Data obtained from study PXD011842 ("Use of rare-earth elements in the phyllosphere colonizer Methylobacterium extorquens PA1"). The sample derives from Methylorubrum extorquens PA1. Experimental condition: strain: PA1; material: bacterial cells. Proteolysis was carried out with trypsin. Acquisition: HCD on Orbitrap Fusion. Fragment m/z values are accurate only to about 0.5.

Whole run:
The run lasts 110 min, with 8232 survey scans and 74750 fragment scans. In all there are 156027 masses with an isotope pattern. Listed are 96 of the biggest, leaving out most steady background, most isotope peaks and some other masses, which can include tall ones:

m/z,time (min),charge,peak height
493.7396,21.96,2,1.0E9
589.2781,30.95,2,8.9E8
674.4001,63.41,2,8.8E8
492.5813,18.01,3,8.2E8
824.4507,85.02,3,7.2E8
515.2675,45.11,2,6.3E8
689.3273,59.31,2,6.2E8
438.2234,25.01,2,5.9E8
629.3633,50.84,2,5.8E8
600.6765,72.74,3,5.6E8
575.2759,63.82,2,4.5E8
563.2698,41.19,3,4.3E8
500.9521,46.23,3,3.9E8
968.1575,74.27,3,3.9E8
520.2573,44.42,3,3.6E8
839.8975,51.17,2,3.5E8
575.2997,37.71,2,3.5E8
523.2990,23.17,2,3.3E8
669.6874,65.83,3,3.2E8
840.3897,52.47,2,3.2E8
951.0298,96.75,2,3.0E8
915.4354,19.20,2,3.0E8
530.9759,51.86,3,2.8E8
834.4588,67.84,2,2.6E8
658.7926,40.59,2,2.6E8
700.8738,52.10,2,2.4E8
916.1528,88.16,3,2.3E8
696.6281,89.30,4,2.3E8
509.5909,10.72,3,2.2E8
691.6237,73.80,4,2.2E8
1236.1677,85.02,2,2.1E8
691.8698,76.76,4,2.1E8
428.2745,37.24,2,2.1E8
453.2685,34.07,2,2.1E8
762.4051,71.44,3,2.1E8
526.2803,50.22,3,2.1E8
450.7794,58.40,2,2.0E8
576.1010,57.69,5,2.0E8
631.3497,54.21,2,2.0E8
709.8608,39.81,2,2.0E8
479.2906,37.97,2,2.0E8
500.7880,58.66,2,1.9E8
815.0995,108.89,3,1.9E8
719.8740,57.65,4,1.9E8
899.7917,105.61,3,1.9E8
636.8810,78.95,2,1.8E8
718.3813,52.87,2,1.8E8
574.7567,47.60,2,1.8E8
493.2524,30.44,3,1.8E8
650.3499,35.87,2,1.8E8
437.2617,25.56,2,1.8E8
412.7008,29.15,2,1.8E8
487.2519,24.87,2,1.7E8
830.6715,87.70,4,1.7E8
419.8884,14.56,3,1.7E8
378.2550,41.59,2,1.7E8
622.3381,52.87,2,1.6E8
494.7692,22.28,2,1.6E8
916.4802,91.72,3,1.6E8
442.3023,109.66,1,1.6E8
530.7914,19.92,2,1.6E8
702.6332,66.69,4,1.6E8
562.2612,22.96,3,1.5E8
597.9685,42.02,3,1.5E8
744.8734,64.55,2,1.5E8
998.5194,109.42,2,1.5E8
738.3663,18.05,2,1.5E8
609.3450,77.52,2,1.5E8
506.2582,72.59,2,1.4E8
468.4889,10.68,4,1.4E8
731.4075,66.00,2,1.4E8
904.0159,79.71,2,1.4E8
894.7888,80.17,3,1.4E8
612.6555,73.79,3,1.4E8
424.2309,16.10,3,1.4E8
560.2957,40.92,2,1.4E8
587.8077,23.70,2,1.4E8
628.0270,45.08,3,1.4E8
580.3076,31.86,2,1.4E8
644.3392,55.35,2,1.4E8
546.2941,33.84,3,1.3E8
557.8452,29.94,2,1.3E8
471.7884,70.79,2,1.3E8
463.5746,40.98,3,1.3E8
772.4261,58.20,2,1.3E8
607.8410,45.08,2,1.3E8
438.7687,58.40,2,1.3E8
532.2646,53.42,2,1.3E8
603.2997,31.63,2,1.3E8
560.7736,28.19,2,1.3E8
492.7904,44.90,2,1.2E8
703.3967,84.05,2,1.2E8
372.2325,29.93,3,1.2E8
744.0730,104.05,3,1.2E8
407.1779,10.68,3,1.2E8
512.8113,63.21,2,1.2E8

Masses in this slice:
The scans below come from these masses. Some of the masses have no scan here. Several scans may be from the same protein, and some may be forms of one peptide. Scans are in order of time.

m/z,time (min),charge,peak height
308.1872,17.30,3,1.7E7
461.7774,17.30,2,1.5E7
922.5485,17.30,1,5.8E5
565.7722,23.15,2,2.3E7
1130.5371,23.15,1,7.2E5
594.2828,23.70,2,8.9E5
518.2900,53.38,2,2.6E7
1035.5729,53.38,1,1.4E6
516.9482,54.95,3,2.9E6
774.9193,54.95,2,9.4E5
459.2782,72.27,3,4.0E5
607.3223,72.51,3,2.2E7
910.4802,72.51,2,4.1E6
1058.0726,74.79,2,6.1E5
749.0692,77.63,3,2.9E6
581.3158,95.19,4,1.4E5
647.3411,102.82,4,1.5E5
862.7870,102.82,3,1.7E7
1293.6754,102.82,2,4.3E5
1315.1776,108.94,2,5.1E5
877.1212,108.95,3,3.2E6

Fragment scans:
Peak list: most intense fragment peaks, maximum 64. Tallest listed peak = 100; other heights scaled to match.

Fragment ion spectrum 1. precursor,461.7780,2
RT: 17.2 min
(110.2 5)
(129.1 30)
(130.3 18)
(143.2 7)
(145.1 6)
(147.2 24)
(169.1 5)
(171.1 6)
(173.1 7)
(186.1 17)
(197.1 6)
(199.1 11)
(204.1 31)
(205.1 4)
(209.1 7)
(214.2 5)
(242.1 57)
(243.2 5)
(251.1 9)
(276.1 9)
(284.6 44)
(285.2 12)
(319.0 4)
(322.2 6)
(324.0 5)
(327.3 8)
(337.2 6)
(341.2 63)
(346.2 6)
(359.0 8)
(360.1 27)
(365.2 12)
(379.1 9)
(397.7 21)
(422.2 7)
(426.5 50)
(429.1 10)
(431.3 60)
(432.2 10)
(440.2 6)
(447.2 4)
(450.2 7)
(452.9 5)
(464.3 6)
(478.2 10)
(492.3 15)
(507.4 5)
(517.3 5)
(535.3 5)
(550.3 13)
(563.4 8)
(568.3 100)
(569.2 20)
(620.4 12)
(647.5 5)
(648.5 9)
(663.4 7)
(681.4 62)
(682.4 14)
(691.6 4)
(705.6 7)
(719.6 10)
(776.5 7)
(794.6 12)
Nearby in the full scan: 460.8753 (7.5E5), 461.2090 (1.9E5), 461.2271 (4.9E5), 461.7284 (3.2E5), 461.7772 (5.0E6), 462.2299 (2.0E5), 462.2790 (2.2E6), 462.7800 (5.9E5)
Likeliest peptide: AGIIHAGVGK 99%
Annotated peaks: [(110.2, "imm H"), (129.1, "b2"), (147.2, "y1"), (186.1, "y2-H2O"), (204.1, "y2"), (214.2, "a3"), (242.1, "b3"), (284.6, "y6²⁺"), (327.3, "a4"), (337.2, "b4-H2O"), (341.2, "y7²⁺"), (360.1, "y4"), (397.7, "y8²⁺"), (426.5, "y9²⁺"), (431.3, "y5"), (432.2, "y5 iso1"), (452.9, "parent-H2O²⁺"), (464.3, "a5"), (492.3, "b5"), (563.4, "b6"), (568.3, "y6"), (569.2, "y6 iso1"), (620.4, "b7"), (663.4, "y7-H2O"), (681.4, "y7"), (682.4, "y7 iso1"), (719.6, "b8"), (776.5, "b9"), (794.6, "y8")]

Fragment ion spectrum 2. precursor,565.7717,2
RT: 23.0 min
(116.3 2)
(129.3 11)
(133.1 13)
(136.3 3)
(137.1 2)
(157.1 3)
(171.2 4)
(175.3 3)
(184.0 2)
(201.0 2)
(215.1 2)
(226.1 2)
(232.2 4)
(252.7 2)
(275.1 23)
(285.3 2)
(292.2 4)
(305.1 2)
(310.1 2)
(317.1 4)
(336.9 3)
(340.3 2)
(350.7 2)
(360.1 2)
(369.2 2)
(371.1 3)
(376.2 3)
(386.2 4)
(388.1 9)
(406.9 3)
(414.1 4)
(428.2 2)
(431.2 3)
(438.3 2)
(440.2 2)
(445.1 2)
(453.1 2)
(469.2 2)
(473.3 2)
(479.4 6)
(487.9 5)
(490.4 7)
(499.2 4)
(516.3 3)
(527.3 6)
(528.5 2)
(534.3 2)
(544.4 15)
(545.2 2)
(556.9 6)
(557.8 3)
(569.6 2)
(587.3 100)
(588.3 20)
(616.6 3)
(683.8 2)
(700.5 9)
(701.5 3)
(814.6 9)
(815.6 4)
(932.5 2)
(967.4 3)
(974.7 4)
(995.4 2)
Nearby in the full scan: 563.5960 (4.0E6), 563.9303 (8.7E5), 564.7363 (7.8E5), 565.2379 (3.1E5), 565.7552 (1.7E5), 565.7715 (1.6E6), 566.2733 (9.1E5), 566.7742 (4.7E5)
Likeliest peptide: GVC[+57.0215]NLPNGSGR 99%
Annotated peaks: [(129.3, "a2"), (175.3, "y1"), (232.2, "y2"), (317.1, "b3"), (376.2, "y4"), (431.2, "b4"), (473.3, "y5-NH3"), (490.4, "y5"), (527.3, "b5-NH3"), (544.4, "b5"), (545.2, "b5 iso1"), (556.9, "parent-H2O²⁺"), (587.3, "y6"), (588.3, "y6 iso1"), (700.5, "y7"), (701.5, "y7 iso1"), (814.6, "y8"), (815.6, "y8 iso1"), (974.7, "y9")]

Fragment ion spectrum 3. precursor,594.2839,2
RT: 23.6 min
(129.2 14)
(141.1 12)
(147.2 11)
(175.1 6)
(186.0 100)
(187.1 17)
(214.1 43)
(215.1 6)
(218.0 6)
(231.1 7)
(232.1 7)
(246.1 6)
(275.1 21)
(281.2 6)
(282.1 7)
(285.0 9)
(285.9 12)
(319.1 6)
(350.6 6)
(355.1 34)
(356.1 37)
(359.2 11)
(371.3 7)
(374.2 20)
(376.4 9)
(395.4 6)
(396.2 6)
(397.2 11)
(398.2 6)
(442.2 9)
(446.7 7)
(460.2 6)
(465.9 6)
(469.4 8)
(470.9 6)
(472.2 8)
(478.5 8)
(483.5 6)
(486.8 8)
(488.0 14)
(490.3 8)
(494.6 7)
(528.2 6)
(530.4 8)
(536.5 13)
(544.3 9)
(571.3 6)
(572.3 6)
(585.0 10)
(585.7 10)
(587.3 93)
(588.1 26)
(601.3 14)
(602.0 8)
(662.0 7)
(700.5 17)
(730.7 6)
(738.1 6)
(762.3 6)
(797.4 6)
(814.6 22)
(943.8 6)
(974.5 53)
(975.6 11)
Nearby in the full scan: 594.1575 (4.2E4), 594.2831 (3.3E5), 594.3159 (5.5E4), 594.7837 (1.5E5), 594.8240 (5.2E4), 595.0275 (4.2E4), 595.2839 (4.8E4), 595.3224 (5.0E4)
Against scan 2, the neutral mass is about 57.02 Da heavier. The peaks in common include that scan's y1, y2, y4, y5, y6, y7, y8 and y9. Shifted by that mass: that scan's b3 to 374.2, b5 to 601.3.
Likeliest peptide: [+57.0215]-GVC[+57.0215]NLPNGSGR 70%
Annotated peaks: [(175.1, "y1"), (186.0, "a2"), (214.1, "b2"), (232.1, "y2"), (319.1, "y3"), (356.1, "b3-H2O"), (359.2, "y4-NH3"), (374.2, "b3"), (376.4, "y4"), (460.2, "a4"), (472.2, "y5-H2O"), (488.0, "y9²⁺ or b4"), (490.3, "y5"), (587.3, "y6"), (588.1, "y6 iso1"), (601.3, "b5"), (700.5, "y7"), (797.4, "y8-NH3"), (814.6, "y8"), (974.5, "y9"), (975.6, "y9 iso1")]

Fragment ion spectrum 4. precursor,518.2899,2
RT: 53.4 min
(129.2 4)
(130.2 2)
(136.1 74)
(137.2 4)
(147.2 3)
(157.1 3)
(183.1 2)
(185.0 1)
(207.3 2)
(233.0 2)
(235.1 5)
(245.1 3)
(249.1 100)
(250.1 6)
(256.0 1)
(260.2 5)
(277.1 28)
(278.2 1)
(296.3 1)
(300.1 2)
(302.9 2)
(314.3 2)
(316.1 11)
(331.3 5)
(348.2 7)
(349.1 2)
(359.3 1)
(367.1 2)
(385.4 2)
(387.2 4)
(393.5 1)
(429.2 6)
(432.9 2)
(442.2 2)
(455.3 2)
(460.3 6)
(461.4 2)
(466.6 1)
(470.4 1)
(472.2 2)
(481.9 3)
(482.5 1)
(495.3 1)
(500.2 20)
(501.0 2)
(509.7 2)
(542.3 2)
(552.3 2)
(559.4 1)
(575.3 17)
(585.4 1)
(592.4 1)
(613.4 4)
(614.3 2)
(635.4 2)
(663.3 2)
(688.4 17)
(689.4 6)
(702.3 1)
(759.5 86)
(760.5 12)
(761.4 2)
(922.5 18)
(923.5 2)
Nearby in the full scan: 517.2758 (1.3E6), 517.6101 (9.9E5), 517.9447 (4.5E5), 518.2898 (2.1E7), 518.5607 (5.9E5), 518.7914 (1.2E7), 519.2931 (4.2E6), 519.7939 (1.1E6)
Likeliest peptide: LYAIDEAIK 99%
Annotated peaks: [(129.2, "y1-H2O"), (136.1, "imm Y"), (147.2, "y1"), (249.1, "a2"), (260.2, "y2"), (277.1, "b2"), (331.3, "y3"), (348.2, "b3"), (460.3, "y4"), (575.3, "y5"), (688.4, "y6"), (689.4, "y6 iso1"), (759.5, "y7"), (760.5, "y7 iso1"), (922.5, "y8"), (923.5, "y8 iso1")]

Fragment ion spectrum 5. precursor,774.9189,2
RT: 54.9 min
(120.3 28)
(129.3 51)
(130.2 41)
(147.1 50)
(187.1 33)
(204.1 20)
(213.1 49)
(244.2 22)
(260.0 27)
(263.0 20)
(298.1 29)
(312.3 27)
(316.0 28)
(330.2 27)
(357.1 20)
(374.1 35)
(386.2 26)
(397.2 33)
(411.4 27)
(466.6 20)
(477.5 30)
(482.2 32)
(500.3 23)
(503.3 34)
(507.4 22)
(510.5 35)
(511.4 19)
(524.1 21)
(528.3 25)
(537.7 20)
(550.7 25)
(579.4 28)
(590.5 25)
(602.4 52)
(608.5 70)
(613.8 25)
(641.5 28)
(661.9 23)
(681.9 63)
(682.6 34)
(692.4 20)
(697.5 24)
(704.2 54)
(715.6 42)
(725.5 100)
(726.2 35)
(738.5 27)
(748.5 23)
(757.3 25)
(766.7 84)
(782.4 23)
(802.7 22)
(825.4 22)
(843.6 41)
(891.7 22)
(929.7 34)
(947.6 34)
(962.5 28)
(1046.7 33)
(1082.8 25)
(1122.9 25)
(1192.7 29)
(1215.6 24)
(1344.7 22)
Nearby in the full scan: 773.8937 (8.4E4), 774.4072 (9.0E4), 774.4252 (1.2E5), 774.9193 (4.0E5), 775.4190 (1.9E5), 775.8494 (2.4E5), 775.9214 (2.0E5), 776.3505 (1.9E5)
Likeliest peptide: VSFDEQKLVENIK 99%
Annotated peaks: [(120.3, "imm F"), (147.1, "y1"), (187.1, "b2"), (260.0, "y2"), (316.0, "b3-H2O"), (374.1, "y3"), (503.3, "y4"), (524.1, "b9²⁺"), (602.4, "y5"), (608.5, "y10²⁺"), (681.9, "y11²⁺"), (697.5, "y6-H2O"), (715.6, "y6"), (725.5, "y12²⁺"), (843.6, "y7"), (947.6, "b8"), (1046.7, "b9"), (1215.6, "y10"), (1344.7, "y11-H2O")]

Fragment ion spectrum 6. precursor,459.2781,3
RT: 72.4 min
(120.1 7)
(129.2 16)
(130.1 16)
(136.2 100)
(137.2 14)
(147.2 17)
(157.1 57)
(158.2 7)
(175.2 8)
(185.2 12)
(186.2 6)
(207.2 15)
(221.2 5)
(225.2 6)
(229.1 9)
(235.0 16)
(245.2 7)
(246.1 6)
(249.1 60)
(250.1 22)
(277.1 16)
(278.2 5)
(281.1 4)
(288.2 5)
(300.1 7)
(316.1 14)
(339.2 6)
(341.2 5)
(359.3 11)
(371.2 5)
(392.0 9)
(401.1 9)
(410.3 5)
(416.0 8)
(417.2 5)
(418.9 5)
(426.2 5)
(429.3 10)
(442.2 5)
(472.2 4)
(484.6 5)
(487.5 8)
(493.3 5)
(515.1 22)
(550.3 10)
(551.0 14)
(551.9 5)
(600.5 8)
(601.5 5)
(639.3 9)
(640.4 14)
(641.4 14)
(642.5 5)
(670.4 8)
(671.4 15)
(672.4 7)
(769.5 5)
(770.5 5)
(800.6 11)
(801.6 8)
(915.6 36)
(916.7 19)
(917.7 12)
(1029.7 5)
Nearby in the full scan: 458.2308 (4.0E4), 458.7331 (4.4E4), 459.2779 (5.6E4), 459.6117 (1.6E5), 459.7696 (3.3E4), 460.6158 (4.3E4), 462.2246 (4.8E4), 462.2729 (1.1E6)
Compared with scan 4, the neutral mass is about 340.25 Da heavier. The peaks in common include that scan's b2 and y1. Shifted by that mass: that scan's y2 to 600.5 (y5 here), y3 to 671.4 (y6 here), y4 to 800.6 (y7 here), y5 to 915.6 (y8 here).
Likeliest peptide: LYAIDEAIKLVK 99%
Annotated peaks: [(136.2, "imm Y"), (147.2, "y1"), (229.1, "y2-NH3"), (249.1, "a2"), (277.1, "b2"), (359.3, "y3"), (392.0, "y7-H2O²⁺"), (401.1, "y7²⁺"), (487.5, "y4"), (515.1, "y9²⁺"), (550.3, "y10²⁺"), (600.5, "y5"), (671.4, "y6"), (672.4, "y6 iso1"), (800.6, "y7"), (915.6, "y8"), (916.7, "y8 iso1")]

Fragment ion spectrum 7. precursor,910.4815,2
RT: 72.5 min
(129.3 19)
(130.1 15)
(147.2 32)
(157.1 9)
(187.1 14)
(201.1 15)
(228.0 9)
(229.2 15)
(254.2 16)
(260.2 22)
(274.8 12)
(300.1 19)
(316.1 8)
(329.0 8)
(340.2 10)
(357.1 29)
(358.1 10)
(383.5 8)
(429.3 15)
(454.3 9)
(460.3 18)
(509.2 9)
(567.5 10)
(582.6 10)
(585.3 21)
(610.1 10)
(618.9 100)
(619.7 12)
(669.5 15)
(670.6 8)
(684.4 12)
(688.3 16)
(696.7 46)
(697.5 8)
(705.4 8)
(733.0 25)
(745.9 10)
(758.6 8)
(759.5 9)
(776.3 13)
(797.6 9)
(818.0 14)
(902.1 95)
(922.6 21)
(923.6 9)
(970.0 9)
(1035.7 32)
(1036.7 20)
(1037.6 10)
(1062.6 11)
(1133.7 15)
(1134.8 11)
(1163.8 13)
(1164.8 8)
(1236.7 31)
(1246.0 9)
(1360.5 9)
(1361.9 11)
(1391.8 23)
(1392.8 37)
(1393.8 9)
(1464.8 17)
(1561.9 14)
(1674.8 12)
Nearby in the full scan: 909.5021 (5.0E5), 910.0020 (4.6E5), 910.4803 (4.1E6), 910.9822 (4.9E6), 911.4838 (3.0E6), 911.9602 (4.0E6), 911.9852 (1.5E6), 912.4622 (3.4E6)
Relative to scan 4, the neutral mass is about 784.38 Da heavier. Recurring here: that scan's y1, y2, y4, y6, y7 and y8.
Likeliest peptide: EGLEPMKLYAIDEAIK 99%
Annotated peaks: [(147.2, "y1"), (187.1, "b2"), (260.2, "y2"), (300.1, "b3"), (429.3, "b4"), (460.3, "y4"), (582.6, "y10²⁺"), (688.3, "y6"), (696.7, "y12²⁺"), (759.5, "y7"), (922.6, "y8"), (923.6, "y8 iso1"), (1035.7, "y9"), (1036.7, "y9 iso1"), (1163.8, "y10"), (1164.8, "y10 iso1"), (1391.8, "y12")]

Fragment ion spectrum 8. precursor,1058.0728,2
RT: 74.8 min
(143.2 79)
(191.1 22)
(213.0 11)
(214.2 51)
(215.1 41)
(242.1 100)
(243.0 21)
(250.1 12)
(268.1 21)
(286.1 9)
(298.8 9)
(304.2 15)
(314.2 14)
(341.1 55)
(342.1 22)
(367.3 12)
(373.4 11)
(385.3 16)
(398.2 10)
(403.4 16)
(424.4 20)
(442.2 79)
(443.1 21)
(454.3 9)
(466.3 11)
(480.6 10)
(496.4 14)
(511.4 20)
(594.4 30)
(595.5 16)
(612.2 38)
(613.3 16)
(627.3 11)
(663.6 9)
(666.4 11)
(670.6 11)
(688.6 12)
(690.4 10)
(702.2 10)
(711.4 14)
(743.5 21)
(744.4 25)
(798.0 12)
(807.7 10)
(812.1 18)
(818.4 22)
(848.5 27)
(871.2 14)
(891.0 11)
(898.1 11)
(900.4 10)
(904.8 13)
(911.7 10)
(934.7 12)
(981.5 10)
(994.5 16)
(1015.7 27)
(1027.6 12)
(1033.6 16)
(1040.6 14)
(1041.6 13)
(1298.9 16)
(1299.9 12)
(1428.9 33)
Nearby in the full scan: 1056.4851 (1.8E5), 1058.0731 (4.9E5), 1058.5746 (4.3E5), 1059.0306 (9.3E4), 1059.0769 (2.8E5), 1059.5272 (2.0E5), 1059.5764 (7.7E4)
Likeliest peptide: [+57.0215]-IAVTSTMGPGVKVEPSTVLTA 75%
Annotated peaks: [(143.2, "a1"), (191.1, "y2"), (214.2, "a2"), (242.1, "b2"), (286.1, "y3-H2O"), (304.2, "y3"), (341.1, "b3"), (442.2, "b4"), (443.1, "b4 iso1"), (612.2, "b6-H2O"), (613.3, "b6-H2O iso1"), (743.5, "y15²⁺"), (818.4, "b8")]

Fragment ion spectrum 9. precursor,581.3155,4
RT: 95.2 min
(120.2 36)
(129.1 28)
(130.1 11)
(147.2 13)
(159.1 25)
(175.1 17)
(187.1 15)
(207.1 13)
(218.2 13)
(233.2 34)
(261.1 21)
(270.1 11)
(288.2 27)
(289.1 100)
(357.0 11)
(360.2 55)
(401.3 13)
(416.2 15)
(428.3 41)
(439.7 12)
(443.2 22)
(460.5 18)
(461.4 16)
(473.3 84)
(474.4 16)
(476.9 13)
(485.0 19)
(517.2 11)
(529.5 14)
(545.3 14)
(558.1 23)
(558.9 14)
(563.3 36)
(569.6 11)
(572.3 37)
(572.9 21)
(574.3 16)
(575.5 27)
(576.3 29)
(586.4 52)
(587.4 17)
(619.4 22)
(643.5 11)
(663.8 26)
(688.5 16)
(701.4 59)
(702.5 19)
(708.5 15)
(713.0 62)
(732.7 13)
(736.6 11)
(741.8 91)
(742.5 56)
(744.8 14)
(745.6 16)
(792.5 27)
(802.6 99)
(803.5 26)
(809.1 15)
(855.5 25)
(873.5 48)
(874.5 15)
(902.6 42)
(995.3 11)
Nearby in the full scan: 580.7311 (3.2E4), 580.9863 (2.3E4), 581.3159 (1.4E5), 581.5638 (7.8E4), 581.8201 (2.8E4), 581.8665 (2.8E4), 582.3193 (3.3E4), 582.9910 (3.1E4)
Relative to scan 5, the neutral mass is about 773.41 Da heavier. Recurring here: that scan's b2 and y1. Shifted by that mass, divided by the ion's charge: that scan's y10²⁺ to 995.3 (y18²⁺ here).
Likeliest peptide: VSFDEQKLVENIKAFADAVAK 99%
Annotated peaks: [(120.2, "imm F"), (129.1, "y1-H2O"), (147.2, "y1"), (159.1, "a2 or y3²⁺"), (187.1, "b2"), (218.2, "y2"), (517.2, "y10²⁺"), (574.3, "y6 or y11²⁺"), (688.5, "y13²⁺"), (713.0, "y19³⁺"), (741.8, "y20³⁺"), (744.8, "y14²⁺"), (792.5, "y8"), (809.1, "y15²⁺"), (995.3, "y18²⁺")]

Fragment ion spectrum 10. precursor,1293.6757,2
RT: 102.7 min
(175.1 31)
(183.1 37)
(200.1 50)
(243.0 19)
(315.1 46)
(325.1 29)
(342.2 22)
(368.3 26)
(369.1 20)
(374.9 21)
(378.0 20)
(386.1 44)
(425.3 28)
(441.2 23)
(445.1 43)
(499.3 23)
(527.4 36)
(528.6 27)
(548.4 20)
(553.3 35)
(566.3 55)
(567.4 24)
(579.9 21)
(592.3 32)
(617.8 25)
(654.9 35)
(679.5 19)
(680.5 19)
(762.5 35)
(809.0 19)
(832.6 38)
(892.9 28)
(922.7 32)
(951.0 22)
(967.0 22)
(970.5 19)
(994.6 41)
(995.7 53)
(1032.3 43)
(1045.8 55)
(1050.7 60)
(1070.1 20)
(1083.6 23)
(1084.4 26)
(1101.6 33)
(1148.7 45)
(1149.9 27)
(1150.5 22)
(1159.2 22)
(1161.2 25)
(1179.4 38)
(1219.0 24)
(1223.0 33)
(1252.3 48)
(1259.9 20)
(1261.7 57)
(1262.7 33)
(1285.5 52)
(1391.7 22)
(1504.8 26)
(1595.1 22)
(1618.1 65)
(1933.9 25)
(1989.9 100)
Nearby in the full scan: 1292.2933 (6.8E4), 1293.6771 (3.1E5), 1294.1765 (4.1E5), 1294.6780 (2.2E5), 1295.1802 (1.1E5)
Likeliest peptide: AAGADIVGAEDLLEIVQGGKIEFDR 99%
Annotated peaks: [(175.1, "y1"), (200.1, "b3"), (368.3, "b5-H2O"), (386.1, "b5"), (499.3, "b6"), (548.4, "y4-H2O"), (566.3, "y4"), (567.4, "y4 iso1"), (679.5, "y5"), (809.0, "y14²⁺"), (967.0, "y17²⁺"), (970.5, "b11"), (1083.6, "b12"), (1148.7, "y10"), (1223.0, "y23²⁺"), (1261.7, "y11"), (1262.7, "y11 iso1")]

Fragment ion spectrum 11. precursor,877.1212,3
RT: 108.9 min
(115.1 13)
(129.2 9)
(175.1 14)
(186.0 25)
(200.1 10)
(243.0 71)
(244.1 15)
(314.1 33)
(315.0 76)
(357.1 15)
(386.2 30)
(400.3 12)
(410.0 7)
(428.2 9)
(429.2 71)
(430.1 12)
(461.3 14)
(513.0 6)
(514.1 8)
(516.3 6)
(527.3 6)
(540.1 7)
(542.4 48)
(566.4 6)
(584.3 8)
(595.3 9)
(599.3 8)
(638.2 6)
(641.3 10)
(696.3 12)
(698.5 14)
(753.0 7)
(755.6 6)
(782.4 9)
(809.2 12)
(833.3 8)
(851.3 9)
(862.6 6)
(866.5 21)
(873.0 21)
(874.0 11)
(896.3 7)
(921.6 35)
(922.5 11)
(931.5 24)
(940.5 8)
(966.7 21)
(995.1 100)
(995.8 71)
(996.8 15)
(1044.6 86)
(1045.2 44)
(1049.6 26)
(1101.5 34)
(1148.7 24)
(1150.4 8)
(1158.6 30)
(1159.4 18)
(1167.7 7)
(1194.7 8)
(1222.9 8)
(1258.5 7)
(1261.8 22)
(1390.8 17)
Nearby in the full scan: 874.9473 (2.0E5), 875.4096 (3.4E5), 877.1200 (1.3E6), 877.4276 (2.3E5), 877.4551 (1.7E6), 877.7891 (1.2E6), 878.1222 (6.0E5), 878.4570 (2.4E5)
Relative to scan 10, the neutral mass is about 43.00 Da heavier. Recurring here: that scan's y1, y4, y10, y11, y14²⁺, y17²⁺ and y23²⁺. Moved by the same mass: scan 10's b3 to 243.0, b5 to 429.2, b6 to 542.4.
Likeliest peptide: [+43.0058]-AAGADIVGAEDLLEIVQGGKIEFDR 90%
Annotated peaks: [(115.1, "b1"), (175.1, "y1"), (186.0, "b2"), (243.0, "b3"), (314.1, "b4"), (429.2, "b5"), (430.1, "b5 iso1"), (461.3, "y8²⁺"), (542.4, "b6"), (566.4, "y4"), (641.3, "b7"), (696.3, "y12²⁺"), (698.5, "b8"), (809.2, "y14²⁺"), (866.5, "y15²⁺"), (921.6, "y8"), (922.5, "y8 iso1"), (931.5, "y16²⁺"), (966.7, "y17²⁺"), (995.1, "y18²⁺"), (1044.6, "y19²⁺"), (1049.6, "y9"), (1101.5, "y20²⁺"), (1148.7, "y10"), (1158.6, "y21²⁺"), (1222.9, "y23²⁺"), (1258.5, "y24²⁺"), (1261.8, "y11"), (1390.8, "y12")]

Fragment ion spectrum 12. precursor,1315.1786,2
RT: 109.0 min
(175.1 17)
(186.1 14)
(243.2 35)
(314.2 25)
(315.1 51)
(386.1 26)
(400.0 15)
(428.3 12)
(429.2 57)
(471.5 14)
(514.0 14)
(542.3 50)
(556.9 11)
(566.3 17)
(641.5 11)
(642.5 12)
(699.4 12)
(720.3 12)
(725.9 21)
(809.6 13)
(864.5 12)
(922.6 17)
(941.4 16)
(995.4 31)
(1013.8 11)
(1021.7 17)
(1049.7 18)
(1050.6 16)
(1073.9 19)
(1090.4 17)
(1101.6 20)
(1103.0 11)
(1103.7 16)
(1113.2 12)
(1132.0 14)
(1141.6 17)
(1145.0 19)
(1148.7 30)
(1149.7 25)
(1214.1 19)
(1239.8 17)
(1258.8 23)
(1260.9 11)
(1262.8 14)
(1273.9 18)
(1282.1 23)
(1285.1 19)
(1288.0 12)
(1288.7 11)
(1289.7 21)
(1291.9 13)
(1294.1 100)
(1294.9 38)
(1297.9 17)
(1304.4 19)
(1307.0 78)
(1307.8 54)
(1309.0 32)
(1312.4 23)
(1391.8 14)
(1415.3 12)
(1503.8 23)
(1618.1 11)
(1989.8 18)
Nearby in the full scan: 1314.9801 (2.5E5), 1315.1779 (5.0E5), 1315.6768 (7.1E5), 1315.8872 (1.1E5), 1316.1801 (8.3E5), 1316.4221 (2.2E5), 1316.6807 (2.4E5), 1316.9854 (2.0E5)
The same neutral mass as scan 11, in a different charge state and at about the same time. The peaks in common include that scan's b4, b5, b6, b7, y1, y4, y9 and y10.
Likeliest peptide: [+43.0058]-AAGADIVGAEDLLEIVQGGKIEFDR 90%
Annotated peaks: [(175.1, "y1"), (186.1, "b2"), (243.2, "b3"), (314.2, "b4"), (429.2, "b5"), (542.3, "b6"), (566.3, "y4"), (641.5, "b7"), (864.5, "y7"), (995.4, "b11-H2O or y18²⁺"), (1049.7, "y9"), (1148.7, "y10"), (1149.7, "y10 iso1"), (1239.8, "b13"), (1503.8, "y13")]

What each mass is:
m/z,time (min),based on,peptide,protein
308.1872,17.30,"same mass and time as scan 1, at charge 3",AGIIHAGVGK,rplA
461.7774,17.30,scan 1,AGIIHAGVGK,rplA
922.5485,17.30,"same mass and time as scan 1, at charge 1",AGIIHAGVGK,rplA
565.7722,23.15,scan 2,GVC[+57.0215]NLPNGSGR,rplA
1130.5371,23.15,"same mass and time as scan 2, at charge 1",GVC[+57.0215]NLPNGSGR,rplA
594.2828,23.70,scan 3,[+57.0215]-GVC[+57.0215]NLPNGSGR (uncertain),"rplA, if the peptide is right"
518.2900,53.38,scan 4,LYAIDEAIK,rplA
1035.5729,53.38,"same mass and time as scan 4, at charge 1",LYAIDEAIK,rplA
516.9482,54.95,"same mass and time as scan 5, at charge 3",VSFDEQKLVENIK,rplA
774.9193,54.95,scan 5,VSFDEQKLVENIK,rplA
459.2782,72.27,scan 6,LYAIDEAIKLVK,rplA
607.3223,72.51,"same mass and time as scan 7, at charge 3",EGLEPMKLYAIDEAIK,rplA
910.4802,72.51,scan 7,EGLEPMKLYAIDEAIK,rplA
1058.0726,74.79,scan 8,[+57.0215]-IAVTSTMGPGVKVEPSTVLTA (uncertain),"rplA, if the peptide is right"
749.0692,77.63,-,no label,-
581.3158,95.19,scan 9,VSFDEQKLVENIKAFADAVAK,rplA
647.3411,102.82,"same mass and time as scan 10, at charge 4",AAGADIVGAEDLLEIVQGGKIEFDR,rplA
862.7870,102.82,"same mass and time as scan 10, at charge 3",AAGADIVGAEDLLEIVQGGKIEFDR,rplA
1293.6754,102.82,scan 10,AAGADIVGAEDLLEIVQGGKIEFDR,rplA
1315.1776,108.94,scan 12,[+43.0058]-AAGADIVGAEDLLEIVQGGKIEFDR,rplA
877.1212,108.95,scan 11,[+43.0058]-AAGADIVGAEDLLEIVQGGKIEFDR,rplA

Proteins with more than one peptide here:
- Scans 1, 2, 4, 5, 6, 7, 9, 10, 11 and 12: 8 peptides of Large ribosomal subunit protein uL1 (rplA, A9W8M1, Methylorubrum extorquens). These scans cover residues 13-31, 61-71, 89-113 and 168-198 of its 232 residues. Scans 3 and 8 may belong here too.